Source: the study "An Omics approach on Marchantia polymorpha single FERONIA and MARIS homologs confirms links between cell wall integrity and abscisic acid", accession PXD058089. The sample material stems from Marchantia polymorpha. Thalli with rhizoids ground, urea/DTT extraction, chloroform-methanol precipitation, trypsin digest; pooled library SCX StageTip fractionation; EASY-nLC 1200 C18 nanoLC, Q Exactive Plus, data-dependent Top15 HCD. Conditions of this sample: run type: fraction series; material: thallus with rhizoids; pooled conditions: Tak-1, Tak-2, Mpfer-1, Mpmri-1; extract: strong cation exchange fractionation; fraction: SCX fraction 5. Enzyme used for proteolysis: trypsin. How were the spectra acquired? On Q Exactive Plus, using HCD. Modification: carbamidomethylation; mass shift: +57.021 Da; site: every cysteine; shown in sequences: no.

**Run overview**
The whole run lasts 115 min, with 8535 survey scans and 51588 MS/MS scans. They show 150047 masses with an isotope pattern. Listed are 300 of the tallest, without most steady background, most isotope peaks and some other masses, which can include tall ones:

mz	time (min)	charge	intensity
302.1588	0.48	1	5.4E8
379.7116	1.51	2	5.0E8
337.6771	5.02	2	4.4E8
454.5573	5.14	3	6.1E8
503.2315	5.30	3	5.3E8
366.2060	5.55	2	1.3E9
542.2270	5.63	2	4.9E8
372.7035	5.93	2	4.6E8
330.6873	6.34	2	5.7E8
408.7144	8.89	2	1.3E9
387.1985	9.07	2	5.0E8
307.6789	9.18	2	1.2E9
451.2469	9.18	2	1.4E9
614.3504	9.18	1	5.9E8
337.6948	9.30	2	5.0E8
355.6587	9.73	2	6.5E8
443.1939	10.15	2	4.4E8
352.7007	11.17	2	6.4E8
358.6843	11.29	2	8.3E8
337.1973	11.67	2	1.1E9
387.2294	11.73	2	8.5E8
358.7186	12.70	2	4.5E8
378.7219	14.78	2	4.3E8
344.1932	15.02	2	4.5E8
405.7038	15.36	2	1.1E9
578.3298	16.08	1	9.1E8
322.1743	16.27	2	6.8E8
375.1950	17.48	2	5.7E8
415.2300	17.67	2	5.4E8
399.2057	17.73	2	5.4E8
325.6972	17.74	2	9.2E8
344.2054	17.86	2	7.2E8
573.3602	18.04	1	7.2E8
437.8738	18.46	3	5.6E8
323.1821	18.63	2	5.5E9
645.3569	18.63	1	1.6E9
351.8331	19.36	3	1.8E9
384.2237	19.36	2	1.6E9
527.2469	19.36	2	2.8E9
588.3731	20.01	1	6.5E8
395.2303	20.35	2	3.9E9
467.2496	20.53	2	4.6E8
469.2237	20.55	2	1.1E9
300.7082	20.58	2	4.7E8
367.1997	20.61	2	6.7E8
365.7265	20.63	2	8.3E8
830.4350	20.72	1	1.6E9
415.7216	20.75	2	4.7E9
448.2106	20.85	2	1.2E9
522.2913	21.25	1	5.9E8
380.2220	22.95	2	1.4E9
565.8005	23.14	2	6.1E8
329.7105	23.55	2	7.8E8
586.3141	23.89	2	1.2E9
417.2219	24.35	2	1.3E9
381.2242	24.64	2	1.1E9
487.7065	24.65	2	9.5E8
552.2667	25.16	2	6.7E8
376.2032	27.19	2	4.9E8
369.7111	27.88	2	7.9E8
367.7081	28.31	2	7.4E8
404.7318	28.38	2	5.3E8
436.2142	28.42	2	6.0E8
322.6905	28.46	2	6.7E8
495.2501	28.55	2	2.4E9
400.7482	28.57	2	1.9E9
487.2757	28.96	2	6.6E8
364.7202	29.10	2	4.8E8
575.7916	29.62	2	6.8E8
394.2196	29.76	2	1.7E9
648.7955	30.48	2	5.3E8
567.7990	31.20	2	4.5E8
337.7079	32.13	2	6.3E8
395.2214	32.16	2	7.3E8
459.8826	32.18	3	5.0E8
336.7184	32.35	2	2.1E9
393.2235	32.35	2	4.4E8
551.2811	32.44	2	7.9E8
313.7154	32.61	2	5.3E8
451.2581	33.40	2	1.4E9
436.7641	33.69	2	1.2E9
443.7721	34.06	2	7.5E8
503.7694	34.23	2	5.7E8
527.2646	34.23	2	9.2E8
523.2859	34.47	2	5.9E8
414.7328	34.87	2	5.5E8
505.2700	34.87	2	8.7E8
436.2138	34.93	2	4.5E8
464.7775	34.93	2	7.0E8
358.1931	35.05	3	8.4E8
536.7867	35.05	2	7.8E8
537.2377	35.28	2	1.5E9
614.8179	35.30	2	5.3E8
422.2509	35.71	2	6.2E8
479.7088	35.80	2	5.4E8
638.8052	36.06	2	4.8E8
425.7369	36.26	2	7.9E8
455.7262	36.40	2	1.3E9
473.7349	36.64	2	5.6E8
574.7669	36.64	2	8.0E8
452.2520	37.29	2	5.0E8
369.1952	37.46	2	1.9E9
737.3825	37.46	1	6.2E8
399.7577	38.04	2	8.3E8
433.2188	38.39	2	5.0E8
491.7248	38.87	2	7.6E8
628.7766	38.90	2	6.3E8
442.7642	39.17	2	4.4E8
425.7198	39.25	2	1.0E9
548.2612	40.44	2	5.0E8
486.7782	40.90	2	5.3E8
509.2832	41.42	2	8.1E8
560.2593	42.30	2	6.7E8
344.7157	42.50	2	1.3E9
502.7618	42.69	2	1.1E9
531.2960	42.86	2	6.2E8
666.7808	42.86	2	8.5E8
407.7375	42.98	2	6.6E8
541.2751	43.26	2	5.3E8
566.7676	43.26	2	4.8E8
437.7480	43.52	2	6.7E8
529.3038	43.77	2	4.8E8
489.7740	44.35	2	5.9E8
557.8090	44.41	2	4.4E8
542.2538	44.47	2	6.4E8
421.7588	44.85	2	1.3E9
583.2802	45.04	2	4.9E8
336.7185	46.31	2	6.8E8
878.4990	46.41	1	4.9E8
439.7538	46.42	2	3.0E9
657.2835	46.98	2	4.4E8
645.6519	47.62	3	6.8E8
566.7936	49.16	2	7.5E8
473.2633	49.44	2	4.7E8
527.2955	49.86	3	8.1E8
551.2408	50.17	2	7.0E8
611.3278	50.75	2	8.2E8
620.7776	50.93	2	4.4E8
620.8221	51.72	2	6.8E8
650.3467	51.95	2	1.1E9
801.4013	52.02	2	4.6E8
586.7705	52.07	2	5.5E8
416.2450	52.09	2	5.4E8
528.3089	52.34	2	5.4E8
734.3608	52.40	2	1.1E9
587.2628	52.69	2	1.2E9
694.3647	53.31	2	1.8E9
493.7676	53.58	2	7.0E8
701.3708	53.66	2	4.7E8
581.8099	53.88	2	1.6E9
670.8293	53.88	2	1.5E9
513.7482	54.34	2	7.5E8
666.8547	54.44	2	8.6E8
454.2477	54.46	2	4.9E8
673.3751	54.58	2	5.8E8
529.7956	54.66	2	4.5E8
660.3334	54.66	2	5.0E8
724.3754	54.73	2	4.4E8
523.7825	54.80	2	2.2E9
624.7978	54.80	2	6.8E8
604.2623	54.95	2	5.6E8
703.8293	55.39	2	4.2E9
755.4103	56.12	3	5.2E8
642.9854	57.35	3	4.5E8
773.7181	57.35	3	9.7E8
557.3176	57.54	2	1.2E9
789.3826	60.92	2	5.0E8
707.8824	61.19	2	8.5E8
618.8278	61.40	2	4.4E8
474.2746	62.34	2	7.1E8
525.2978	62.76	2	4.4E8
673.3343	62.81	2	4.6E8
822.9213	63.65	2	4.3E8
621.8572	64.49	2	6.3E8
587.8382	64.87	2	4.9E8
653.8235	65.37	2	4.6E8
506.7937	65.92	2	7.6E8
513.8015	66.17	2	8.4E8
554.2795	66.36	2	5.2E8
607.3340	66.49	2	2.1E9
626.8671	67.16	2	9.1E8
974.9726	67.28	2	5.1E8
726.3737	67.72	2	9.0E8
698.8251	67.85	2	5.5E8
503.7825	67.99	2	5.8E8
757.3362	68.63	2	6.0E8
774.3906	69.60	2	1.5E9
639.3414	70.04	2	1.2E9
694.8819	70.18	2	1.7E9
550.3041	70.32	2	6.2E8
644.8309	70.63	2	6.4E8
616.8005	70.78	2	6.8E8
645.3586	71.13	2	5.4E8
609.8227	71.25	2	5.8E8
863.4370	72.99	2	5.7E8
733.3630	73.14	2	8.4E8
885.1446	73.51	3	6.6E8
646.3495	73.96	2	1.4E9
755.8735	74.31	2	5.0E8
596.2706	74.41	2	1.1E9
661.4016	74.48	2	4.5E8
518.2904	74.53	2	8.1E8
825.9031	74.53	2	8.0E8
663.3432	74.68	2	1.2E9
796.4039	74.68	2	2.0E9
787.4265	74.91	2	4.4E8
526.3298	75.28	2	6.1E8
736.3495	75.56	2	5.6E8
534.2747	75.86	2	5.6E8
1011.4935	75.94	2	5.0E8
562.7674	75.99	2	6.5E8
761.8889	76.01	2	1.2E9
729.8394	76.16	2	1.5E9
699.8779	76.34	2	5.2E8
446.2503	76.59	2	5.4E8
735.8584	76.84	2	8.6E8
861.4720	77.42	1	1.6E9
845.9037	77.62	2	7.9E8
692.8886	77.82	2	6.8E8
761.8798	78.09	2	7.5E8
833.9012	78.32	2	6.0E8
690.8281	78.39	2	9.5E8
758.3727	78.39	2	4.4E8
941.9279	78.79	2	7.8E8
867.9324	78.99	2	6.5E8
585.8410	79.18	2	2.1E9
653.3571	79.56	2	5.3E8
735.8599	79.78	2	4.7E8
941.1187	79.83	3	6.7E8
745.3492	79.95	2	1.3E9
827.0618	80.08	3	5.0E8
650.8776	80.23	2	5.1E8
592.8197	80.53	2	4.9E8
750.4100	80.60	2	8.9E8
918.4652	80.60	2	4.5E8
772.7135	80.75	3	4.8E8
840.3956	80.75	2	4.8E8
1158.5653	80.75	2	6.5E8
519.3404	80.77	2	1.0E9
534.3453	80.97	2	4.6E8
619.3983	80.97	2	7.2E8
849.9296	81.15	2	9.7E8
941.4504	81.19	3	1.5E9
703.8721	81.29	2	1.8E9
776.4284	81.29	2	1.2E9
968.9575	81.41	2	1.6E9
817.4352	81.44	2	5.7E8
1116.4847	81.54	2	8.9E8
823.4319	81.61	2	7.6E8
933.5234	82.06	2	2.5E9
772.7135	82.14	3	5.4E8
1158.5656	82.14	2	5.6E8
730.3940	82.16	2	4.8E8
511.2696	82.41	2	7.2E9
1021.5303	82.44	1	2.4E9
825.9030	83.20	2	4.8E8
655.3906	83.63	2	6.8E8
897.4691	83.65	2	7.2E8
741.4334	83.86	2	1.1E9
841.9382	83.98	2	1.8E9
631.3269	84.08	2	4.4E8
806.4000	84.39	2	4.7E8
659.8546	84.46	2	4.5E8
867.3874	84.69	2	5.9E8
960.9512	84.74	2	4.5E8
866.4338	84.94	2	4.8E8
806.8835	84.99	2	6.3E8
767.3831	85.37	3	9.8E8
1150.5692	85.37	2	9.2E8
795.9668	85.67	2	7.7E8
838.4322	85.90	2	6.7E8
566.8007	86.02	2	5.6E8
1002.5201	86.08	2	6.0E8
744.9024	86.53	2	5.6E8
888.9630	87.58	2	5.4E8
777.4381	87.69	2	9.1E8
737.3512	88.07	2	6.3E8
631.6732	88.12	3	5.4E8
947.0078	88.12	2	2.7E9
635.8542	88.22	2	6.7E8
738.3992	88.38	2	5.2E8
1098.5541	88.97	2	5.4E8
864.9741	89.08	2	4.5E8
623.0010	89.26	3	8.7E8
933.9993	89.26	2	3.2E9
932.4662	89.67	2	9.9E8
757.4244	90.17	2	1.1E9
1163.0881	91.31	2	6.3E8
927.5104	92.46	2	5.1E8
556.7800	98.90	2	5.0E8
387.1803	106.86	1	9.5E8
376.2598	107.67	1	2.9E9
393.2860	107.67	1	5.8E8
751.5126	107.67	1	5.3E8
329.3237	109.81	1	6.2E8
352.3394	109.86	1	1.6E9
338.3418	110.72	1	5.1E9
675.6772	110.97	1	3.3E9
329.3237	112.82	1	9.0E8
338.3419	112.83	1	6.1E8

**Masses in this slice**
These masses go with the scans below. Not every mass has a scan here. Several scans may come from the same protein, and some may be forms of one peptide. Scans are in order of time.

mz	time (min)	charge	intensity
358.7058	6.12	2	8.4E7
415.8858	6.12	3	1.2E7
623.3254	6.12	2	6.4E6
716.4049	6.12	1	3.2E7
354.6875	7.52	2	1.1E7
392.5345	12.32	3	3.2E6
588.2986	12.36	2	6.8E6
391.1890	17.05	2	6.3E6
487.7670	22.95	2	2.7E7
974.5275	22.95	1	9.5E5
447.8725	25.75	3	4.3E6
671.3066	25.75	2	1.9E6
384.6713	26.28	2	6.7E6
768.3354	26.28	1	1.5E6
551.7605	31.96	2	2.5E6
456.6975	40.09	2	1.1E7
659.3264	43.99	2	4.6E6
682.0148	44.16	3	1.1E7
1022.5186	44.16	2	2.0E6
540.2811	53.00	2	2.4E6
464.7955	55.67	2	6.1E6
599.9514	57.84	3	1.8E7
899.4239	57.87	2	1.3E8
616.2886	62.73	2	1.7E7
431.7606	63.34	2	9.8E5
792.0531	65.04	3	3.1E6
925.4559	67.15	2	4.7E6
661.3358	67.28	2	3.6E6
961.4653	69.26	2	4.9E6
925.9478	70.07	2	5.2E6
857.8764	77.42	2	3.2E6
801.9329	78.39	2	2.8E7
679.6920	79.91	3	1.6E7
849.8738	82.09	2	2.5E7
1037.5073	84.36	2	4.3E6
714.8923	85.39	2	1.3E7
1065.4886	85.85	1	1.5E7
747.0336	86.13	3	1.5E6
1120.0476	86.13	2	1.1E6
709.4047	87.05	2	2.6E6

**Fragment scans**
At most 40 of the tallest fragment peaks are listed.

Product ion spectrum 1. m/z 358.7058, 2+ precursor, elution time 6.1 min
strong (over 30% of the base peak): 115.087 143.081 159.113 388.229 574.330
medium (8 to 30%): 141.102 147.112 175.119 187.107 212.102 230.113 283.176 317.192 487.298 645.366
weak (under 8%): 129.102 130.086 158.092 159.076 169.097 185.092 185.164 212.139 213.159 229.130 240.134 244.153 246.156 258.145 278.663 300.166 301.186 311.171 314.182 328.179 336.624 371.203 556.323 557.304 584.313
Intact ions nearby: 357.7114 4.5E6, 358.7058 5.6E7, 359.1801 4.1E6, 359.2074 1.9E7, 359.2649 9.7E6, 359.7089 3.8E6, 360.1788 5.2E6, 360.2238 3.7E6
Peaks accounted for:
- y1 +R, 175.119
- y2 +A, 246.156
- y3 +A, 317.192
- y4 +A, 388.229
- y5 +V, 487.298
- y5(2+), 244.153
- y6 +S, 574.330
- y7 +A, 645.366
- b2 +AA, 143.081
- b3 +S, 230.113
- y1-NH3, 158.092
- y2-NH3, 229.130
- y3-NH3, 300.166
- y4-NH3, 371.203
- y6-H2O, 556.323
- y6-NH3, 557.304
- y6-H2O(2+), 278.663
- y7-H2O(2+), 314.182
- b3-H2O, 212.102
- b4-H2O, 311.171
- a2, 115.087
- int AS, 159.076
- int SV-CO, 159.113
- int SV-H2O, 169.097
- int SV, 187.107
- int ASV-H2O, 240.134
- int ASV, 258.145
Hits:
- AASVAAAR	confident
Protein: Uncharacterized protein (Mp_1g18680, A0AAF6ARM8)

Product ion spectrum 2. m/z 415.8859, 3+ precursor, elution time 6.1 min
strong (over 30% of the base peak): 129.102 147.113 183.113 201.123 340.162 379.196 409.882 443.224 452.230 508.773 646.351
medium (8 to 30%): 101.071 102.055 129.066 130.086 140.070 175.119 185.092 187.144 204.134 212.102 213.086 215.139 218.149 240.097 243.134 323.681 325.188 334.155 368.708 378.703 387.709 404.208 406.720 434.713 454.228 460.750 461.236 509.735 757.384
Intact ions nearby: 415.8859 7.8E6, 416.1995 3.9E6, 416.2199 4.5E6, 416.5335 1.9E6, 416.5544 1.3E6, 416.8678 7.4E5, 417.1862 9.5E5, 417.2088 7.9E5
Peaks accounted for:
- y1 +K, 147.113
- y2 +A, 218.149
- y4 +EN, 461.236
- y6 +GK, 646.351
- y6(2+), 323.681
- y7(2+) +Q, 387.709
- y8(2+) +E, 452.230
- y9(2+) +I, 508.773
- y1-H2O, 129.102
- y1-NH3, 130.086
- y2-NH3, 201.123
- y4-H2O, 443.224
- y7-NH3, 757.384
- y7-H2O(2+), 378.703
- y7-NH3(2+), 379.196
- b2-H2O, 212.102
- b2-NH3, 213.086
- b3-H2O, 325.188
- b4-H2O, 454.228
- a1, 101.071
- parent-H2O(3+), 409.882
- int TI-CO, 187.144
- int TI, 215.139
- int IE, 243.134
- immonium E, 102.055
Hits:
- QTIEQGKENAK	confident
Protein: Uncharacterized protein (Mp_4g05880, A0AAF6B6T0)

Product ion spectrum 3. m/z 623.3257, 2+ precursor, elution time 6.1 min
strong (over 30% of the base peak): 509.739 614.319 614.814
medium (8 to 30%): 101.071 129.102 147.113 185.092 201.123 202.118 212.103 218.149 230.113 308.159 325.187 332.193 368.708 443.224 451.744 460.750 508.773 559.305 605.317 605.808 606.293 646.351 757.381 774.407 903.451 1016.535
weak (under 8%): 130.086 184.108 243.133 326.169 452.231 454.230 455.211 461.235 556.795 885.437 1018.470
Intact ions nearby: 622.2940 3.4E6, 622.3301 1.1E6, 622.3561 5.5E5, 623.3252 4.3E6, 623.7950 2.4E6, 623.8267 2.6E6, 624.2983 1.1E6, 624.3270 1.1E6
The same neutral mass as scan 2, in a different charge state and at about the same time. Recurring here: that scan's y1, y2, y4, y6, y8(2+) and y9(2+).
Peaks accounted for:
- y1 +K, 147.113
- y2 +A, 218.149
- y3 +N, 332.193
- y4 +E, 461.235
- y6 +GK, 646.351
- y7 +Q, 774.407
- y8 +E, 903.451
- y8(2+), 452.231
- y9 +I, 1016.535
- y9(2+), 508.773
- b2 +QT, 230.113
- y1-H2O, 129.102
- y1-NH3, 130.086
- y2-NH3, 201.123
- y4-H2O, 443.224
- y7-NH3, 757.381
- y8-H2O, 885.437
- b2-H2O, 212.103
- b3-H2O, 325.187
- b3-NH3, 326.169
- b4-H2O, 454.230
- b4-NH3, 455.211
- a1, 101.071
- a2, 202.118
- parent-H2O(2+), 614.319
- parent-NH3(2+), 614.814
- int IE, 243.133
Hits:
- QTIEQGKENAK	confident
Protein: Uncharacterized protein (Mp_4g05880, A0AAF6B6T0)

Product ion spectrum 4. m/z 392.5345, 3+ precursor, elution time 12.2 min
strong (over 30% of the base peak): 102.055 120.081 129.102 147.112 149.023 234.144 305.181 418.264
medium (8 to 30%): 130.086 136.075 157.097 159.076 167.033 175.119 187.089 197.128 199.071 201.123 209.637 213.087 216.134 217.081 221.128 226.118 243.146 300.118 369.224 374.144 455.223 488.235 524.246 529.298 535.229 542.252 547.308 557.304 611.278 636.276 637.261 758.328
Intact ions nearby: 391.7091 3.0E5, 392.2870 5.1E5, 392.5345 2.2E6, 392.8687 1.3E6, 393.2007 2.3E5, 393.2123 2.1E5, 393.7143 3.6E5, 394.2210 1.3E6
Peaks accounted for:
- y1 +K, 147.112
- y2 +S, 234.144
- y3 +A, 305.181
- y4 +L, 418.264
- y4(2+), 209.637
- y5 +E, 547.308
- y10(2+), 524.246
- b2 +KN, 243.146
- b4 +PD, 455.223
- b5 +S, 542.252
- b7 +SE, 758.328
- y1-H2O, 129.102
- y1-NH3, 130.086
- y2-H2O, 216.134
- y4-NH3(2+), 201.123
- y5-H2O, 529.298
- b2-NH3, 226.118
- b6-H2O, 611.278
- int AS, 159.076
- int SE-H2O, 199.071
- int PD, 213.087
- int SE, 217.081
- int PDS, 300.118
- immonium E, 102.055
Hits:
- KNPDSSELASK	confident
Protein: Uncharacterized protein (Mp_4g05880, A0AAF6B6T0)

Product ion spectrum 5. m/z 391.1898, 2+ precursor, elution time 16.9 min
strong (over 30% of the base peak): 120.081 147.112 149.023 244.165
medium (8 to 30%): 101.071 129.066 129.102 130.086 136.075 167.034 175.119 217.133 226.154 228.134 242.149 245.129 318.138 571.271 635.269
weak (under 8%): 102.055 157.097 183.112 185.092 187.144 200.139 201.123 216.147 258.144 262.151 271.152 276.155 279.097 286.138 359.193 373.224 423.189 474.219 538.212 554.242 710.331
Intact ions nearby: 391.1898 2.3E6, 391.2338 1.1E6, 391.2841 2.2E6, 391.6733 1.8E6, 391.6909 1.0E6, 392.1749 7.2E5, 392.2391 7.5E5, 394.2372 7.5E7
Peaks accounted for:
- y1 +K, 147.112
- y2 +P, 244.165
- y3 +D, 359.193
- y6 +YTS, 710.331
- b4, 423.189
- b5 +D, 538.212
- b6 +P, 635.269
- y1-H2O, 129.102
- y1-NH3, 130.086
- y2-H2O, 226.154
- immonium Y, 136.075
Hits:
- AYTSDPK	tentative
Protein: Uncharacterized protein (Mp_4g05880, A0AAF6B6T0), if the peptide is right

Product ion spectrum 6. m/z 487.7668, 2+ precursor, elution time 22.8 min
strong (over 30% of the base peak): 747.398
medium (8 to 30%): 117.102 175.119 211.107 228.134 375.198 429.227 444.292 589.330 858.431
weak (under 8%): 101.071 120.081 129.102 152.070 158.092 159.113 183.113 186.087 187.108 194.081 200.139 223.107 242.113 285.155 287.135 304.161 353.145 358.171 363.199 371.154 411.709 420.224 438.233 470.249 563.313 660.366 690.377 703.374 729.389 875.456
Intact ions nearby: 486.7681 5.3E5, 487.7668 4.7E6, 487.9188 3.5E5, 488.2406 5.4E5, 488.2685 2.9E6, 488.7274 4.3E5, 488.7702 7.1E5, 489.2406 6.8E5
Peaks accounted for:
- y1 +R, 175.119
- y2 +E, 304.161
- y3 +A, 375.198
- y5 +TL, 589.330
- y6 +T, 690.377
- y7 +G, 747.398
- y8 +Q, 875.456
- y8(2+), 438.233
- b2 +VQ, 228.134
- b3 +G, 285.155
- y1-NH3, 158.092
- y2-NH3, 287.135
- y3-NH3, 358.171
- y7-H2O, 729.389
- y8-NH3, 858.431
- y8-H2O(2+), 429.227
- b2-NH3, 211.107
- a2, 200.139
- int QG, 186.087
- immonium Q, 101.071
Hits:
- VQGTTLAER	confident
Protein: Uncharacterized protein (Mp_4g05880, A0AAF6B6T0)

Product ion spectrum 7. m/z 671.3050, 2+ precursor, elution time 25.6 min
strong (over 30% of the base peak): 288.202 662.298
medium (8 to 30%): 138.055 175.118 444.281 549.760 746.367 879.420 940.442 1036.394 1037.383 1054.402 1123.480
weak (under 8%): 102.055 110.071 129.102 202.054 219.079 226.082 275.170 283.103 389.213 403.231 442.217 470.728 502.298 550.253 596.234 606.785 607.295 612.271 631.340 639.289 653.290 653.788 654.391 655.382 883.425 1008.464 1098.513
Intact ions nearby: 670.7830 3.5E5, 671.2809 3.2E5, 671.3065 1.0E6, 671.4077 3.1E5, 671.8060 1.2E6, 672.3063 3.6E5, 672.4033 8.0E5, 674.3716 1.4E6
Peaks accounted for:
- y1 +R, 175.118
- y2 +L, 288.202
- y3 +D, 403.231
- y4 +V, 502.298
- y5 +E, 631.340
- y6 +D, 746.367
- y7 +H, 883.425
- y7(2+), 442.217
- y8 +G, 940.442
- y8(2+), 470.728
- y10 +GT, 1098.513
- y10(2+), 549.760
- y11(2+) +N, 606.785
- b6, 596.234
- b10, 1054.402
- b2-H2O, 226.082
- b3-H2O, 283.103
- b10-H2O, 1036.394
- b10-NH3, 1037.383
- a1, 102.055
- parent-H2O(2+), 662.298
- immonium H, 110.071
Hits:
- ENGTGHDEVDLR	confident
Protein: Uncharacterized protein (Mp_1g18680, A0AAF6ARM8)

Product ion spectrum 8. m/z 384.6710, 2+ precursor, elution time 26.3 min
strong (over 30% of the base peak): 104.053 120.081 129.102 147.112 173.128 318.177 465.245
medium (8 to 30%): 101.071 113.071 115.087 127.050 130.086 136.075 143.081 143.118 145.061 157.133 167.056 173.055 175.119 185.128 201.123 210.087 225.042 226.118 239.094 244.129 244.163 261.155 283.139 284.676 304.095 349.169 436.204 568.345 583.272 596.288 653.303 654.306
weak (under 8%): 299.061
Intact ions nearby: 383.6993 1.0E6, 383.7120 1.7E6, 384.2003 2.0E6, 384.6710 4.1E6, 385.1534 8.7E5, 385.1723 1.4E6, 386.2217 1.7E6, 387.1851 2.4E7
Peaks accounted for:
- y1 +K, 147.112
- y2 +N, 261.155
- y3 +G, 318.177
- y4 +F, 465.245
- y5 +M, 596.288
- y6 +G, 653.303
- b2 +DG, 173.055
- b3 +M, 304.095
- y1-H2O, 129.102
- y1-NH3, 130.086
- y2-NH3, 244.129
- a2, 145.061
- immonium M, 104.053
- immonium F, 120.081
Hits:
- DGMFGNK	confident
Protein: Uncharacterized protein (Mp_1g18680, A0AAF6ARM8)

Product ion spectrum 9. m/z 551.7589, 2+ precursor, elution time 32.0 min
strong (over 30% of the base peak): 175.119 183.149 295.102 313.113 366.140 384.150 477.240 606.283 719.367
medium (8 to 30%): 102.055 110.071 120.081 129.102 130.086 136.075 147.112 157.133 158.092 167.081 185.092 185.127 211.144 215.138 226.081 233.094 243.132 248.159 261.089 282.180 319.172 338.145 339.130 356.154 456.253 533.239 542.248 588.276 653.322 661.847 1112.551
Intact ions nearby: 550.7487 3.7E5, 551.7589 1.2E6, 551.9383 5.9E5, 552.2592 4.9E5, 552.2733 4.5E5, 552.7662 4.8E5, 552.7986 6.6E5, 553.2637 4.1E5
Peaks accounted for:
- y1 +R, 175.119
- y3 +SG, 319.172
- y5 +GT, 477.240
- y6 +E, 606.283
- y7 +L, 719.367
- b2 +[-17.0265]-QN, 226.081
- b3 +S, 313.113
- b4 +A, 384.150
- y1-NH3, 158.092
- y6-H2O, 588.276
- b3-H2O, 295.102
- b4-H2O, 366.140
- a4, 356.154
- int AL-CO, 157.133
- int AL, 185.127
- int LE-CO, 215.138
- int LE, 243.132
- immonium E, 102.055
Hits:
- [-17.0265]-QNSALEGTSGR	confident
Protein: Uncharacterized protein (Mp_1g18680, A0AAF6ARM8)

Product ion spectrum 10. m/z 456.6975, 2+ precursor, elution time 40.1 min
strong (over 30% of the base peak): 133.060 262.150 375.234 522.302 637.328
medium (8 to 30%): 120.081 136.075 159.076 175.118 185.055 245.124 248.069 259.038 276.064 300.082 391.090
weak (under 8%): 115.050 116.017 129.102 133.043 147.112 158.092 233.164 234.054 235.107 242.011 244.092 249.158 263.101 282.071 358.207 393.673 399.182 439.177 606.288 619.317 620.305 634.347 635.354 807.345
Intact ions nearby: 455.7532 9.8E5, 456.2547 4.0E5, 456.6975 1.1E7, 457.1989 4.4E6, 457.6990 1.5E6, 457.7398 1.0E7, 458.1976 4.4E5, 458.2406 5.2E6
Peaks accounted for:
- y1 +R, 175.118
- y2 +S, 262.150
- y3 +I, 375.234
- y4 +F, 522.302
- y5 +D, 637.328
- y6(2+) +C, 399.182
- b2 +DC, 276.064
- b3 +D, 391.090
- y1-NH3, 158.092
- y2-NH3, 245.124
- y3-NH3, 358.207
- y5-H2O, 619.317
- y5-NH3, 620.305
- a2, 248.069
- int DF-CO, 235.107
- int DF, 263.101
- immonium F, 120.081
- immonium C(cam), 133.043
Hits:
- DCDFISR	confident
Protein: Uncharacterized protein (Mp_1g18680, A0AAF6ARM8)

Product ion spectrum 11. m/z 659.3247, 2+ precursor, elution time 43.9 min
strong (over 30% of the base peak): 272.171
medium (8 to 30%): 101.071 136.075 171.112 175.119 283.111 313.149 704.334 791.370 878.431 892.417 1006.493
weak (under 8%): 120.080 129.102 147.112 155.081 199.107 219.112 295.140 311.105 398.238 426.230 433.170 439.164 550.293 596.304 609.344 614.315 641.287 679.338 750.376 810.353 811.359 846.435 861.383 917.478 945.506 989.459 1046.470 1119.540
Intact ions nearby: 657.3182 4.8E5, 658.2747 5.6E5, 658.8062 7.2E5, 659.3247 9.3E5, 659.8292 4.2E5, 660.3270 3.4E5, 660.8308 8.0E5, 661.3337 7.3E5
Peaks accounted for:
- y1 +R, 175.119
- y2 +P, 272.171
- y6, 704.334
- y7 +S, 791.370
- y8 +T, 892.417
- y10 +NL, 1119.540
- b2 +PT, 199.107
- b3 +N, 313.149
- b4 +L, 426.230
- b6 +TS, 614.315
- b10, 1046.470
- b3-H2O, 295.140
- b6-H2O, 596.304
- b8-H2O, 750.376
- a2, 171.112
- a4, 398.238
- int PG, 155.081
- int PGYD, 433.170
- immonium Y, 136.075
Hits:
- PTNLTSPGYDPR	confident
Protein: Nudix hydrolase domain-containing protein (AXG93_4324s1400, A0A176W185)

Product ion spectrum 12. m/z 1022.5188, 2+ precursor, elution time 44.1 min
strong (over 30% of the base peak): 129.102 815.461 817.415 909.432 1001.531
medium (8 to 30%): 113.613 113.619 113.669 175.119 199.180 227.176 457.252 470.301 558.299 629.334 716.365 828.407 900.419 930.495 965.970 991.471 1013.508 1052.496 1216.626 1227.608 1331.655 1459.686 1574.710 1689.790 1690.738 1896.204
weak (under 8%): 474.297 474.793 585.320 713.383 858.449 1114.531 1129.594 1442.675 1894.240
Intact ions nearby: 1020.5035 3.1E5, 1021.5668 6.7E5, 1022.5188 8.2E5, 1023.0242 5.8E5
Peaks accounted for:
- y1 +R, 175.119
- y5, 457.252
- y6 +T, 558.299
- y7 +A, 629.334
- y8 +S, 716.365
- y9 +T, 817.415
- y10 +I, 930.495
- y11 +A, 1001.531
- y12 +Q, 1129.594
- y13 +S, 1216.626
- y14 +D, 1331.655
- y15 +Q, 1459.686
- y16 +D, 1574.710
- y17 +D, 1689.790
- y18(2+) +K, 909.432
- y19(2+) +I, 965.970
- b2 +II, 227.176
- b4 +KD, 470.301
- b5 +D, 585.320
- b6 +Q, 713.383
- b7 +D, 828.407
- b10 +SQA, 1114.531
- b11 +I, 1227.608
- y15-NH3, 1442.675
- y18-H2O(2+), 900.419
- a2, 199.180
- parent-H2O(2+), 1013.508
Hits:
- IIKDDQDSQAITSATGGPAR	confident
Protein: CHCH domain-containing protein (AXG93_2490s1440, A0A176W6K6)

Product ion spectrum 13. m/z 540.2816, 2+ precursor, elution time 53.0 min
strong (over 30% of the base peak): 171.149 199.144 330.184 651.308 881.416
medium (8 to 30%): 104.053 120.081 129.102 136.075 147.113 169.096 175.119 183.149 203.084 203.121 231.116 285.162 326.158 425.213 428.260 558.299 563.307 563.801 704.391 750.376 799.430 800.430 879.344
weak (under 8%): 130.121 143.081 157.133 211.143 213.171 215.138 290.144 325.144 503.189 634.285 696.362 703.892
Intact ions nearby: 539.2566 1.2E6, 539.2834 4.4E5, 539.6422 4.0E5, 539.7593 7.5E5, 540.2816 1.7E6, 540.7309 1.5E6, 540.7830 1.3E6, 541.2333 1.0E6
Peaks accounted for:
- y1 +R, 175.119
- y3 +SY, 425.213
- y5 +PE, 651.308
- y5(2+), 326.158
- y6 +V, 750.376
- y7 +M, 881.416
- b2 +VV, 199.144
- b3 +M, 330.184
- y5-NH3, 634.285
- a2, 171.149
- int VM-CO, 203.121
- int VM, 231.116
- immonium M, 104.053
- immonium Y, 136.075
Hits:
- VVMVPESYR	confident
Protein: Nudix hydrolase domain-containing protein (AXG93_4324s1400, A0A176W185)

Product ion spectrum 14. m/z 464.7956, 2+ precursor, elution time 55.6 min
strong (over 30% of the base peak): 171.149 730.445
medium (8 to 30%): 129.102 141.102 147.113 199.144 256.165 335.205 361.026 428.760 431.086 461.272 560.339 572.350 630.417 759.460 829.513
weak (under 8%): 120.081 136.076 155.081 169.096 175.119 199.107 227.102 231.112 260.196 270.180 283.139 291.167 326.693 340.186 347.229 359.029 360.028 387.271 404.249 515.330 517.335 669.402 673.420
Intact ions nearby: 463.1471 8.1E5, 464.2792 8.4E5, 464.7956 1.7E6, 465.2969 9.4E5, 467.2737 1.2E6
Peaks accounted for:
- y1 +K, 147.113
- y2 +L, 260.196
- y3 +S, 347.229
- y4 +N, 461.272
- y5 +V, 560.339
- y6 +L, 673.420
- y7 +G, 730.445
- y8 +V, 829.513
- b2 +VV, 199.144
- b3 +G, 256.165
- y1-H2O, 129.102
- a2, 171.149
- int VGL, 270.180
Hits:
- VVGLVNSLK	confident
Protein: Dirigent protein (AXG93_960s1160, A0A176VGW5)

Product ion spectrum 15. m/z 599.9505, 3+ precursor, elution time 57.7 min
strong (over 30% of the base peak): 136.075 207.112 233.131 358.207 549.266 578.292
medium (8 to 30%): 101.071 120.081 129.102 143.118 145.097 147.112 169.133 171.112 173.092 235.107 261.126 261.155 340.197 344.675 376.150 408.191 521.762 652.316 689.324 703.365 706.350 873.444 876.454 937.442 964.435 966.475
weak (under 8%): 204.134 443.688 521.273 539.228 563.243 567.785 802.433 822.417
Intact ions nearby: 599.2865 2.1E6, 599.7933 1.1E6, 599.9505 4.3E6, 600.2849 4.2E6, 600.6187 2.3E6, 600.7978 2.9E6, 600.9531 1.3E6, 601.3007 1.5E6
Peaks accounted for:
- y1 +K, 147.112
- y2 +G, 204.134
- y3 +G, 261.155
- y4 +P, 358.207
- y5 +Y, 521.273
- y6 +G, 578.292
- y7 +Q, 706.350
- y9 +GL, 876.454
- b2 +TA, 173.092
- b5 +ENF, 563.243
- y1-H2O, 129.102
- y4-H2O, 340.197
- y7-NH3, 689.324
- a2, 145.097
- int GL-CO, 143.118
- int GL, 171.112
- immonium Q, 101.071
- immonium F, 120.081
- immonium Y, 136.075
Hits:
- TAENFGNSTGLQGYPGGK	confident
Protein: Chlorophyll a-b binding protein, chloroplastic (AXG93_3457s1140, A0A176VZD6)

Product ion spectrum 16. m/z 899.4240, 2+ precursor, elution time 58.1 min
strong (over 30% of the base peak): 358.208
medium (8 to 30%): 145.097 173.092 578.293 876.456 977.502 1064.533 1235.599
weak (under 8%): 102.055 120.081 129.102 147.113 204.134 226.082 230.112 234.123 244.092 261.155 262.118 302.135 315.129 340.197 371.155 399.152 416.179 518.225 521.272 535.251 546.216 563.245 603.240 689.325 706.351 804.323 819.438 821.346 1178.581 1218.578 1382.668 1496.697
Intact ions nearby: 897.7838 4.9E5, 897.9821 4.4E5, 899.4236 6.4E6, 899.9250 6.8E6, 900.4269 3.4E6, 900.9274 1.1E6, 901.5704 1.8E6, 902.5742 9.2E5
Same neutral mass as scan 15, at another charge and at about the same time. The peaks in common include scan 15's y1, y2, y3, y4, y5, y6, y7 and y9.
Peaks accounted for:
- y1 +K, 147.113
- y2 +G, 204.134
- y3 +G, 261.155
- y4 +P, 358.208
- y5 +Y, 521.272
- y6 +G, 578.293
- y7 +Q, 706.351
- y8 +L, 819.438
- y9 +G, 876.456
- y10 +T, 977.502
- y11 +S, 1064.533
- y12 +N, 1178.581
- y13 +G, 1235.599
- y14 +F, 1382.668
- y15 +N, 1496.697
- b2 +TA, 173.092
- b3 +E, 302.135
- b4 +N, 416.179
- b5 +F, 563.245
- b8 +GNS, 821.346
- y1-H2O, 129.102
- y4-H2O, 340.197
- y7-NH3, 689.325
- y13-NH3, 1218.578
- b4-NH3, 399.152
- b5-NH3, 546.216
- b6-NH3, 603.240
- a2, 145.097
- a5, 535.251
- int EN-H2O, 226.082
- int NF-CO, 234.123
- int EN, 244.092
- int NF, 262.118
- int AEN, 315.129
- immonium E, 102.055
- immonium F, 120.081
Hits:
- TAENFGNSTGLQGYPGGK	confident
Protein: Chlorophyll a-b binding protein, chloroplastic (AXG93_3457s1140, A0A176VZD6)

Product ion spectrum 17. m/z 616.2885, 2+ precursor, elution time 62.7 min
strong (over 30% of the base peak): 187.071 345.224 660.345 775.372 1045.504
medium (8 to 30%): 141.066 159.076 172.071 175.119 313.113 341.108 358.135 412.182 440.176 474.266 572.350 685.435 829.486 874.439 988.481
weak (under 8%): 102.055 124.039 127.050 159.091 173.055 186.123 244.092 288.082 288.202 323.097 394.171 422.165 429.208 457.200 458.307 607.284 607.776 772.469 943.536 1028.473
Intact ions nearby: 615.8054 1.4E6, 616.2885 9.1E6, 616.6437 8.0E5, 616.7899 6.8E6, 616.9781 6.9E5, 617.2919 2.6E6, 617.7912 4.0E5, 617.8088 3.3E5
Peaks accounted for:
- y1 +R, 175.119
- y2 +L, 288.202
- y3 +G, 345.224
- y4 +E, 474.266
- y5 +W, 660.345
- y6 +D, 775.372
- y7 +V, 874.439
- y8 +N, 988.481
- y9 +G, 1045.504
- b2 +GE, 187.071
- b3 +G, 244.092
- b4 +N, 358.135
- b5 +V, 457.200
- y7-NH3(2+), 429.208
- y9-NH3, 1028.473
- b4-NH3, 341.108
- b5-NH3, 440.176
- a2, 159.076
- parent-H2O(2+), 607.284
- parent-NH3(2+), 607.776
- int GN, 172.071
- immonium E, 102.055
- immonium W, 159.091
Hits:
- GEGNVDWEGLR	confident
Protein: Uncharacterized protein (Mp_1g18680, A0AAF6ARM8)

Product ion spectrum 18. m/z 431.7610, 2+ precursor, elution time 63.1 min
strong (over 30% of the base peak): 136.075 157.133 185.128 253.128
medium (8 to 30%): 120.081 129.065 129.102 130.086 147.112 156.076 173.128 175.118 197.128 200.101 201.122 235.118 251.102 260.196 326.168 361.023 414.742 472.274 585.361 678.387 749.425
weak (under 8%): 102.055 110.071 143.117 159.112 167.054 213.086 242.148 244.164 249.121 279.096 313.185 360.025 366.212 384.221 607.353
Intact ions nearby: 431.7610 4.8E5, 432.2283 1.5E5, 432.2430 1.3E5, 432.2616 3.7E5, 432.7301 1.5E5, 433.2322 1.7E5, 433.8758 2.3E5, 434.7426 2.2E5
Peaks accounted for:
- y1 +H, 156.076
- y2 +P, 253.128
- y3 +L, 366.212
- y6 +GAL, 607.353
- y7 +A, 678.387
- y8 +A, 749.425
- b2 +IA, 185.128
- b4 +AG, 313.185
- b5 +A, 384.221
- y2-H2O, 235.118
- a2, 157.133
- int AG, 129.065
- int AAG, 200.101
- int GAL, 242.148
- immonium H, 110.071
Hits:
- IAAGALLPH	confident
Protein: Uncharacterized protein (Mp_4g05880, A0AAF6B6T0)

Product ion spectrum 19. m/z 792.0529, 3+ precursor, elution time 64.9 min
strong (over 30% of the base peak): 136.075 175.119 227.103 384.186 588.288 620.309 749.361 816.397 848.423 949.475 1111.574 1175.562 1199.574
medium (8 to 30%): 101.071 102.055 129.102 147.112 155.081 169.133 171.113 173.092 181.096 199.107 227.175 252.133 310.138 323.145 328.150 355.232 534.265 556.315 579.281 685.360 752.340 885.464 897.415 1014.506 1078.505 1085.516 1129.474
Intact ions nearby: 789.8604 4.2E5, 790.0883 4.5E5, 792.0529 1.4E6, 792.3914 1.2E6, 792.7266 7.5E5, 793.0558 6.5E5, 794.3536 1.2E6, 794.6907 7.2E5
Peaks accounted for:
- y1 +R, 175.119
- y5, 620.309
- y6 +E, 749.361
- y7 +V, 848.423
- y8 +T, 949.475
- y9 +E, 1078.505
- y10 +P, 1175.562
- y10(2+), 588.288
- b3 +GQH, 323.145
- b8, 816.397
- b10 +PT, 1014.506
- b12 +AN, 1199.574
- y5-CH4SO, 556.315
- y6-CH4SO, 685.360
- y10-CH4SO, 1111.574
- y10-H2O(2+), 579.281
- b11-H2O(2+), 534.265
- b18-H2O(2+), 897.415
- int TA-H2O, 155.081
- int PT-CO, 171.113
- int TA, 173.092
- int PT-H2O, 181.096
- int PT, 199.107
- int EP, 227.103
- int PET-H2O, 310.138
- int PET, 328.150
- int PTAN, 384.186
- immonium Q, 101.071
- immonium E, 102.055
Hits:
- GQHPAEPVPTANPETVEGM[+15.9949]LQR	fairly confident
Protein: Uncharacterized protein (Mp_1g18680, A0AAF6ARM8)

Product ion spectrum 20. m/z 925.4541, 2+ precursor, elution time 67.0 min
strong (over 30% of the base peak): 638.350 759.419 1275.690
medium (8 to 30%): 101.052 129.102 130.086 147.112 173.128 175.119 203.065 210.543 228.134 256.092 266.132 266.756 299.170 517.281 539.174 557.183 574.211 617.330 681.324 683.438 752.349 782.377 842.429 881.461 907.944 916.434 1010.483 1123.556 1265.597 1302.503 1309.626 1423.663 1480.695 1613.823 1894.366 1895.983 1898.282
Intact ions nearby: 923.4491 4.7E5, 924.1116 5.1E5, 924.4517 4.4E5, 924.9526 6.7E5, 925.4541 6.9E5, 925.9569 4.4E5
Peaks accounted for:
- y1 +R, 175.119
- y7, 681.324
- y8 +T, 782.377
- y9 +V, 881.461
- y10 +E, 1010.483
- y11 +L, 1123.556
- y13 +GE, 1309.626
- y14 +N, 1423.663
- y15 +G, 1480.695
- b2 +LN, 228.134
- b3 +A, 299.170
- b14-H2O, 1265.597
- parent-H2O(2+), 916.434
Hits:
- LNAAGNGELEVTGGTGSFR	confident
Protein: Dirigent protein (AXG93_960s1160, A0A176VGW5)

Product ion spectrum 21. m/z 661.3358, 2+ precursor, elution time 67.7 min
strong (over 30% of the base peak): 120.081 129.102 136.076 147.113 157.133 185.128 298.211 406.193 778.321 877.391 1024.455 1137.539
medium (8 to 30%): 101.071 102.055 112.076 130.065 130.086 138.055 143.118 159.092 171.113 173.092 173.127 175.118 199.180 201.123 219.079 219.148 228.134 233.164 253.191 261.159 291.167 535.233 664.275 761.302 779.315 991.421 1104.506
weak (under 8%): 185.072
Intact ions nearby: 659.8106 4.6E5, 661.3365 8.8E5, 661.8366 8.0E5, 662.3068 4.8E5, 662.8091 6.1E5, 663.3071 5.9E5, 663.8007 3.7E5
Peaks accounted for: -
Hits: no reliable match

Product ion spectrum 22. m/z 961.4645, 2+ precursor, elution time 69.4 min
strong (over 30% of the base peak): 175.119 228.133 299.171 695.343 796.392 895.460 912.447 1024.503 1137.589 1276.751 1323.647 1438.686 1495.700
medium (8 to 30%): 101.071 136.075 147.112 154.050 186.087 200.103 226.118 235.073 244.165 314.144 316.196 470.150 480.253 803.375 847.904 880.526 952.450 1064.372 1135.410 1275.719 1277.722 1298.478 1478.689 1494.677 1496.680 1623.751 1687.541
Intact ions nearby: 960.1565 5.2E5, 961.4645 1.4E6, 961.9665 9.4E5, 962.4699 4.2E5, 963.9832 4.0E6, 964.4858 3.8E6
Peaks accounted for:
- y1 +R, 175.119
- y4 +GTF, 480.253
- y7 +GGT, 695.343
- y8 +T, 796.392
- y9 +V, 895.460
- y10 +E, 1024.503
- y11 +L, 1137.589
- y13 +GE, 1323.647
- y14 +N[+0.9840], 1438.686
- y15 +G, 1495.700
- y16 +Q, 1623.751
- y17(2+) +A, 847.904
- b2 +LN, 228.133
- b3 +A, 299.171
- y15-NH3, 1478.689
- y16-H2O(2+), 803.375
- parent-H2O(2+), 952.450
- int NA, 186.087
- int AQ, 200.103
- int NAQ, 314.144
- immonium Q, 101.071
Hits:
- LNAQGN[+0.9840]GELEVTGGTGTFR	confident
Protein: a variant or close relative of Dirigent protein (AXG93_960s1160, A0A176VGW5)

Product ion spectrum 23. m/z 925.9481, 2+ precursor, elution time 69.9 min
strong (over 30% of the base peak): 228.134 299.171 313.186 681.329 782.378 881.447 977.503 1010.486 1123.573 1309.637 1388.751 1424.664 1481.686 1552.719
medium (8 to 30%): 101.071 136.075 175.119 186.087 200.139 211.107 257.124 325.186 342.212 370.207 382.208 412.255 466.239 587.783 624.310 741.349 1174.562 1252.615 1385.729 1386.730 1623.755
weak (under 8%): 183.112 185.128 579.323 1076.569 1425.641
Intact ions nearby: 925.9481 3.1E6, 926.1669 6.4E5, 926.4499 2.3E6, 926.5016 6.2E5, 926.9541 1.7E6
Against scan 20, this peptide measures about 0.99 Da heavier. Recurring here: scan 20's b3, y1, y7, y8, y9, y10, y11 and y13. Shifted by that mass: that scan's y14 to 1424.664, y15 to 1481.686.
Peaks accounted for:
- y1 +R, 175.119
- y4 +GSF, 466.239
- y6 +GT, 624.310
- y7 +G, 681.329
- y8 +T, 782.378
- y9 +V, 881.447
- y10 +E, 1010.486
- y11 +L, 1123.573
- y12 +E, 1252.615
- y13 +G, 1309.637
- y14 +N[+0.9840], 1424.664
- y15 +G, 1481.686
- y15(2+), 741.349
- y16 +A, 1552.719
- y17 +A, 1623.755
- b2 +LN, 228.134
- b3 +A, 299.171
- b4 +A, 370.207
- b2-NH3, 211.107
- b16-NH3, 1425.641
- a2, 200.139
- a4, 342.212
- int NA, 186.087
- int NAA, 257.124
Hits:
- LNAAGN[+0.9840]GELEVTGGTGSFR	confident
Protein: Dirigent protein (AXG93_960s1160, A0A176VGW5)

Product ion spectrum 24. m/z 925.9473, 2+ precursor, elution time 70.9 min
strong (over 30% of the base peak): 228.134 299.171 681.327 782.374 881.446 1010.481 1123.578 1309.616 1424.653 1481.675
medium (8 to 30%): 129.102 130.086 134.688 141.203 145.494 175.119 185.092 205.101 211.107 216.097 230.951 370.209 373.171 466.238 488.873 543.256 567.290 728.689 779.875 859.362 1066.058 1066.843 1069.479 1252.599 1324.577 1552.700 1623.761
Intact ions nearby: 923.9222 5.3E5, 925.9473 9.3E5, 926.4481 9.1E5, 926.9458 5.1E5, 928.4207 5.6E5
Same precursor as scan 23. Recurring here: scan 23's y10, y11, y12, y13, y14, y15, y16 and y17.
Peaks accounted for:
- y1 +R, 175.119
- y4 +GSF, 466.238
- y5 +T, 567.290
- y7 +GG, 681.327
- y8 +T, 782.374
- y9 +V, 881.446
- y10 +E, 1010.481
- y11 +L, 1123.578
- y12 +E, 1252.599
- y13 +G, 1309.616
- y14 +N[+0.9840], 1424.653
- y15 +G, 1481.675
- y16 +A, 1552.700
- y17 +A, 1623.761
- b2 +LN, 228.134
- b3 +A, 299.171
- b4 +A, 370.209
- b2-NH3, 211.107
- int TGG, 216.097
Hits:
- LNAAGN[+0.9840]GELEVTGGTGSFR	confident
Protein: Dirigent protein (AXG93_960s1160, A0A176VGW5)

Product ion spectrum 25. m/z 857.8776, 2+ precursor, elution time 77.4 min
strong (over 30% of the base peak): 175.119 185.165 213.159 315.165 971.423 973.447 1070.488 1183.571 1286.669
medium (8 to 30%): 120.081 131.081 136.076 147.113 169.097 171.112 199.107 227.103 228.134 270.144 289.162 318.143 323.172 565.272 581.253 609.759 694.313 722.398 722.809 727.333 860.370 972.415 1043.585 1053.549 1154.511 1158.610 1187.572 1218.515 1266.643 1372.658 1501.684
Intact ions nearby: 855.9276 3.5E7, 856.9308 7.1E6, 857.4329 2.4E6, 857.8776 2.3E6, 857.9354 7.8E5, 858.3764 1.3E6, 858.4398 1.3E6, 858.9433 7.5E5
Peaks accounted for:
- y1 +R, 175.119
- y2 +N, 289.162
- y4 +FE, 565.272
- y5 +E, 694.313
- y7 +NY, 971.423
- y8 +V, 1070.488
- y9 +L, 1183.571
- b6-CH4SO, 581.253
- immonium F, 120.081
- immonium Y, 136.076
Hits:
- DGPDM[+15.9949]LVNYEFENR	fairly confident
Protein: Dirigent protein (AXG93_960s1160, A0A176VGW5)

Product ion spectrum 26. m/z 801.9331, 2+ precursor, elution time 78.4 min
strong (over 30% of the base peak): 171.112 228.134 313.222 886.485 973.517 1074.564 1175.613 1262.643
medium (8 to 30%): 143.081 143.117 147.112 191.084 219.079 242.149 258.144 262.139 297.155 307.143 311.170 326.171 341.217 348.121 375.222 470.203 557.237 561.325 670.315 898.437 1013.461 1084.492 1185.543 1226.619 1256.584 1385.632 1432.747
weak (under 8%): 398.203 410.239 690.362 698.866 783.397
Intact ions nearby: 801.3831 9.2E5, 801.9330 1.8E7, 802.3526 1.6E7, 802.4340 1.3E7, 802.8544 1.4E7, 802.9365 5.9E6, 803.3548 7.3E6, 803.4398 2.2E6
Peaks accounted for:
- y1 +K, 147.112
- y2 +D, 262.139
- y3 +L, 375.222
- y5 +SV, 561.325
- y6 +E, 690.362
- y8 +PV, 886.485
- y9 +S, 973.517
- y10 +T, 1074.564
- y11 +T, 1175.613
- y12 +S, 1262.643
- y14 +GL, 1432.747
- b2 +VA, 171.112
- b3 +G, 228.134
- b4 +L, 341.217
- b5-H2O, 410.239
- a2, 143.117
- a4, 313.222
- int AGL, 242.149
- int GLS, 258.144
- int PVE, 326.171
Hits:
- VAGLSTTSPVESVLDK	confident
Protein: Uncharacterized protein (Mp_1g18680, A0AAF6ARM8)

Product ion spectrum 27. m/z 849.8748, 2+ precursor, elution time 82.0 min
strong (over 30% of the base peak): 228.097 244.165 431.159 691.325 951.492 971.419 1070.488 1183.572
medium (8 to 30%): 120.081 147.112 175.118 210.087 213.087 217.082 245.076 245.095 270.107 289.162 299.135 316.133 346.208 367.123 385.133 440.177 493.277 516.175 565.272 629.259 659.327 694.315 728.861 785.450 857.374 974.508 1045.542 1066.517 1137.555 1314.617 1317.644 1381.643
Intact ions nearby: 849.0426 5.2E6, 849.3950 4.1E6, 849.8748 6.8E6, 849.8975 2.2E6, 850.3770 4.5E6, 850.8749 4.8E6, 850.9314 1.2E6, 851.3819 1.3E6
Relative to scan 25, this peptide measures about 16.01 Da lighter. Recurring here: that scan's y1, y2, y4, y5, y7, y8 and y9.
Peaks accounted for:
- y1 +R, 175.118
- y2 +N, 289.162
- y4 +FE, 565.272
- y5 +E, 694.315
- y6 +Y, 857.374
- y7 +N, 971.419
- y8 +V, 1070.488
- y9 +L, 1183.572
- y10 +M, 1314.617
- b3 +DGP, 270.107
- b4 +D, 385.133
- b5 +M, 516.175
- b6 +L, 629.259
- b4-H2O, 367.123
- int YEF, 440.177
- immonium F, 120.081
Hits:
- DGPDMLVNYEFENR	confident
Protein: Dirigent protein (AXG93_960s1160, A0A176VGW5)

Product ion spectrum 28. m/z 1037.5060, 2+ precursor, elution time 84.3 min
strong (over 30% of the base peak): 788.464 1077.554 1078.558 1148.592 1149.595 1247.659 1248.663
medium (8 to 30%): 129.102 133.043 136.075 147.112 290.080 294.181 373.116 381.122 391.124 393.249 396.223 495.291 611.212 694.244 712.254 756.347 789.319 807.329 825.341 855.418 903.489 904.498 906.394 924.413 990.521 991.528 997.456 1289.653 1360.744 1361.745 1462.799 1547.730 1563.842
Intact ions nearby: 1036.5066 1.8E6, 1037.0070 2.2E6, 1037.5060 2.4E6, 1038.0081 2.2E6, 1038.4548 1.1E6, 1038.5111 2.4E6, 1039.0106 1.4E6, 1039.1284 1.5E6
Peaks accounted for:
- y1 +K, 147.112
- y2 +F, 294.181
- y3 +V, 393.249
- y7, 788.464
- y8 +D, 903.489
- y9 +S, 990.521
- y10 +S, 1077.554
- y11 +A, 1148.592
- y12 +V, 1247.659
- y13 +L, 1360.744
- b3 +GYC, 381.122
- b5 +ET, 611.212
- b6 +T, 712.254
- b7 +L, 825.341
- b8 +V, 924.413
- y1-H2O, 129.102
- b6-H2O, 694.244
- b7-H2O, 807.329
- b8-H2O, 906.394
- int CE, 290.080
- int CET-H2O, 373.116
- int CET, 391.124
- int PANI, 396.223
- int PANIV, 495.291
- immonium C(cam), 133.043
- immonium Y, 136.075
- y8+i, 904.498
- y9+i, 991.528
- y10+i, 1078.558
- y11+i, 1149.595
- y12+i, 1248.663
- y13+i, 1361.745
Hits:
- GYCETTLVASSDPANIVFK via the M+2 peak	confident
Protein: Dirigent protein (AXG93_960s1160, A0A176VGW5)

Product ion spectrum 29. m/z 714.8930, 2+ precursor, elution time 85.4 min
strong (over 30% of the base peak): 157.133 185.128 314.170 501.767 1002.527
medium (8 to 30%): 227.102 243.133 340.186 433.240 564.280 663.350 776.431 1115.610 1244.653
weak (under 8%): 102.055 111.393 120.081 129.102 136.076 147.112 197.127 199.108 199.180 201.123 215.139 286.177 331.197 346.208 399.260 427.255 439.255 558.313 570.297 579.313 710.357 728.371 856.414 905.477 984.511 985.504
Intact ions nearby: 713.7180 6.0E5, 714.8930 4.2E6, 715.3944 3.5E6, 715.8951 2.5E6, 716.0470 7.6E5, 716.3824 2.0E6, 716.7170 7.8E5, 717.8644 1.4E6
Peaks accounted for:
- y1 +K, 147.112
- y3 +AQ, 346.208
- y4 +S, 433.240
- y5 +M, 564.280
- y6 +V, 663.350
- y7 +I, 776.431
- y8 +E, 905.477
- y9 +P, 1002.527
- y9(2+), 501.767
- y10 +L, 1115.610
- y10(2+), 558.313
- y11 +E, 1244.653
- b2 +AL, 185.128
- b3 +E, 314.170
- b4 +L, 427.255
- y1-H2O, 129.102
- y9-H2O, 984.511
- y9-NH3, 985.504
- a2, 157.133
- a3, 286.177
- a4, 399.260
- int PE-CO, 199.108
- int LE-CO, 215.139
- int PE, 227.102
- int LE, 243.133
- int ELP, 340.186
- int PEIV, 439.255
- int PEIVM, 570.297
- immonium E, 102.055
Hits:
- ALELPEIVMSAQK	confident
Protein: Uncharacterized protein (Mp_4g05880, A0AAF6B6T0)

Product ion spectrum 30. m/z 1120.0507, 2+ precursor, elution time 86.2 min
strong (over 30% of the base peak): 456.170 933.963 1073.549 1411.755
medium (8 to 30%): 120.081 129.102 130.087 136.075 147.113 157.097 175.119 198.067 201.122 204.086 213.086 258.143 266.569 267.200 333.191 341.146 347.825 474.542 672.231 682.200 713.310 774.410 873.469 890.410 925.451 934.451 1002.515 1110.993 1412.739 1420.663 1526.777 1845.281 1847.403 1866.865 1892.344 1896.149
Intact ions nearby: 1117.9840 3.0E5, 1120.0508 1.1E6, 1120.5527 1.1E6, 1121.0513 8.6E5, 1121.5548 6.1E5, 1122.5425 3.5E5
Peaks accounted for:
- y1 +K, 147.113
- y2 +W, 333.191
- y6, 774.410
- y7 +V, 873.469
- y8 +E, 1002.515
- y9 +A, 1073.549
- y12 +PQL, 1411.755
- y13 +D, 1526.777
- y16(2+) +PDQ, 933.963
- b2 +GV, 157.097
- b3 +T, 258.143
- b7, 713.310
- y1-NH3, 130.087
- y16-NH3(2+), 925.451
- a2, 129.102
- int VT, 201.122
- int DP, 213.086
- int PDQ, 341.146
- int DPDQ, 456.170
Hits:
- GVTDPDQDPQLAEVAELQWK	confident
Protein: Uncharacterized protein (Mp_4g05880, A0AAF6B6T0)

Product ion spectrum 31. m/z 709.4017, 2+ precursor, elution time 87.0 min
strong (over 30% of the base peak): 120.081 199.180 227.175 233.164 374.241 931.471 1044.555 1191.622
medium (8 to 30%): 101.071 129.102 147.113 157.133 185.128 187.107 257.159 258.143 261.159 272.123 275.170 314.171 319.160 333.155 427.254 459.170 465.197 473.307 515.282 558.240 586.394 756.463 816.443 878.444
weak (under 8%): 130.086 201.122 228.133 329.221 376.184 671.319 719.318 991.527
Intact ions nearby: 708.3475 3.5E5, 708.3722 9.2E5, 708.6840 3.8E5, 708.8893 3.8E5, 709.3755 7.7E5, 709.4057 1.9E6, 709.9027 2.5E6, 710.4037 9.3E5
Peaks accounted for:
- y1 +K, 147.113
- y2 +Q, 275.170
- y4 +VV, 473.307
- y5 +I, 586.394
- y7 +DD, 816.443
- y8 +D, 931.471
- y10 +FL, 1191.622
- b2 +IL, 227.175
- b3 +F, 374.241
- b9, 1044.555
- y1-H2O, 129.102
- y1-NH3, 130.086
- y2-H2O, 257.159
- y2-NH3, 258.143
- a2, 199.180
- int VQ, 228.133
- int LF-CO, 233.164
- int LF, 261.159
- int FLD, 376.184
- int DIVV, 427.254
- int LDDD, 459.170
- immonium Q, 101.071
- immonium F, 120.081
Hits:
- ILFLDDDIVVQK	confident
Protein: Hexosyltransferase (AXG93_2584s1220, A0A176VGG5)

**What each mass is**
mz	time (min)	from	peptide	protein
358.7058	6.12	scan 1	AASVAAAR	Uncharacterized protein (A0AAF6ARM8)
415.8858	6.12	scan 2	QTIEQGKENAK	Uncharacterized protein (A0AAF6B6T0)
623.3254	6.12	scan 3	QTIEQGKENAK	Uncharacterized protein (A0AAF6B6T0)
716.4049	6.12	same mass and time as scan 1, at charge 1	AASVAAAR	Uncharacterized protein (A0AAF6ARM8)
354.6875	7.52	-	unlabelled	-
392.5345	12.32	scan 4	KNPDSSELASK	Uncharacterized protein (A0AAF6B6T0)
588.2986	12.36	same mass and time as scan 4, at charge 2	KNPDSSELASK	Uncharacterized protein (A0AAF6B6T0)
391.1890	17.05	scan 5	AYTSDPK (only a guess)	Uncharacterized protein (A0AAF6B6T0), if the peptide is right
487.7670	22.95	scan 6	VQGTTLAER	Uncharacterized protein (A0AAF6B6T0)
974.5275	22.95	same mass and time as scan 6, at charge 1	VQGTTLAER	Uncharacterized protein (A0AAF6B6T0)
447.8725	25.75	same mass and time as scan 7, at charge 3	ENGTGHDEVDLR	Uncharacterized protein (A0AAF6ARM8)
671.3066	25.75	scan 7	ENGTGHDEVDLR	Uncharacterized protein (A0AAF6ARM8)
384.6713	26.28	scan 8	DGMFGNK	Uncharacterized protein (A0AAF6ARM8)
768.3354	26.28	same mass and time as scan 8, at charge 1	DGMFGNK	Uncharacterized protein (A0AAF6ARM8)
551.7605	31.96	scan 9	[-17.0265]-QNSALEGTSGR	Uncharacterized protein (A0AAF6ARM8)
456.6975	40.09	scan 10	DCDFISR	Uncharacterized protein (A0AAF6ARM8)
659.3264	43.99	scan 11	PTNLTSPGYDPR	Nudix hydrolase domain-containing protein (A0A176W185)
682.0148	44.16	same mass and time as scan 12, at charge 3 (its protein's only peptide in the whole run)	IIKDDQDSQAITSATGGPAR	CHCH domain-containing protein (A0A176W6K6) (rests on one peptide)
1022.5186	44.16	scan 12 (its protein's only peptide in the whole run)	IIKDDQDSQAITSATGGPAR	CHCH domain-containing protein (A0A176W6K6) (rests on one peptide)
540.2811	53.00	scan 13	VVMVPESYR	Nudix hydrolase domain-containing protein (A0A176W185)
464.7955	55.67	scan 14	VVGLVNSLK	Dirigent protein (A0A176VGW5)
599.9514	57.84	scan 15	TAENFGNSTGLQGYPGGK	Chlorophyll a-b binding protein, chloroplastic (A0A176VZD6)
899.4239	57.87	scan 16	TAENFGNSTGLQGYPGGK	Chlorophyll a-b binding protein, chloroplastic (A0A176VZD6)
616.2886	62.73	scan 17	GEGNVDWEGLR	Uncharacterized protein (A0AAF6ARM8)
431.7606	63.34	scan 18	IAAGALLPH	Uncharacterized protein (A0AAF6B6T0)
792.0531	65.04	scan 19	GQHPAEPVPTANPETVEGM[+15.9949]LQR	Uncharacterized protein (A0AAF6ARM8)
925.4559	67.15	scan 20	LNAAGNGELEVTGGTGSFR	Dirigent protein (A0A176VGW5)
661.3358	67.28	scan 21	unlabelled	-
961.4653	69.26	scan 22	LNAQGN[+0.9840]GELEVTGGTGTFR	a variant or close relative of Dirigent protein (A0A176VGW5)
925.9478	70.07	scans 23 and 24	LNAAGN[+0.9840]GELEVTGGTGSFR	Dirigent protein (A0A176VGW5)
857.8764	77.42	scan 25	DGPDM[+15.9949]LVNYEFENR	Dirigent protein (A0A176VGW5)
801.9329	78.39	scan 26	VAGLSTTSPVESVLDK	Uncharacterized protein (A0AAF6ARM8)
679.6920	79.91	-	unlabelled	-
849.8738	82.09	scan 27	DGPDMLVNYEFENR	Dirigent protein (A0A176VGW5)
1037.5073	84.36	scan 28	GYCETTLVASSDPANIVFK via the M+2 peak	Dirigent protein (A0A176VGW5)
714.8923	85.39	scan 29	ALELPEIVMSAQK	Uncharacterized protein (A0AAF6B6T0)
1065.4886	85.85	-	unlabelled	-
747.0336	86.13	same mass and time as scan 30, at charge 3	GVTDPDQDPQLAEVAELQWK	Uncharacterized protein (A0AAF6B6T0)
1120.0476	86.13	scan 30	GVTDPDQDPQLAEVAELQWK	Uncharacterized protein (A0AAF6B6T0)
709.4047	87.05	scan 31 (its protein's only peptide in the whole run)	ILFLDDDIVVQK	Hexosyltransferase (A0A176VGG5) (rests on one peptide)

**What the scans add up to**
- Scans 1, 7, 8, 9, 10, 17, 19 and 26: 8 peptides of Uncharacterized protein (Mp_1g18680, A0AAF6ARM8). These scans cover residues 5-20, 271-300, 402-408, 580-586, 667-678 and 706-727 of its 868 residues.
- Scans 2, 3, 4, 6, 18, 29 and 30: 6 peptides of Uncharacterized protein (Mp_4g05880, A0AAF6B6T0). These scans cover residues 192-202, 212-222, 396-408, 451-459, 464-483 and 547-555 of its 695 residues. Scan 5 may belong here too.
- Scans 11 and 13: 2 peptides of Nudix hydrolase domain-containing protein (AXG93_4324s1400, A0A176W185). These scans cover residues 213-224 and 447-455 of its 546 residues.
- Scans 14, 20, 22, 23, 24, 25, 27 and 28: 5 peptides of Dirigent protein (AXG93_960s1160, A0A176VGW5) or of its close relatives.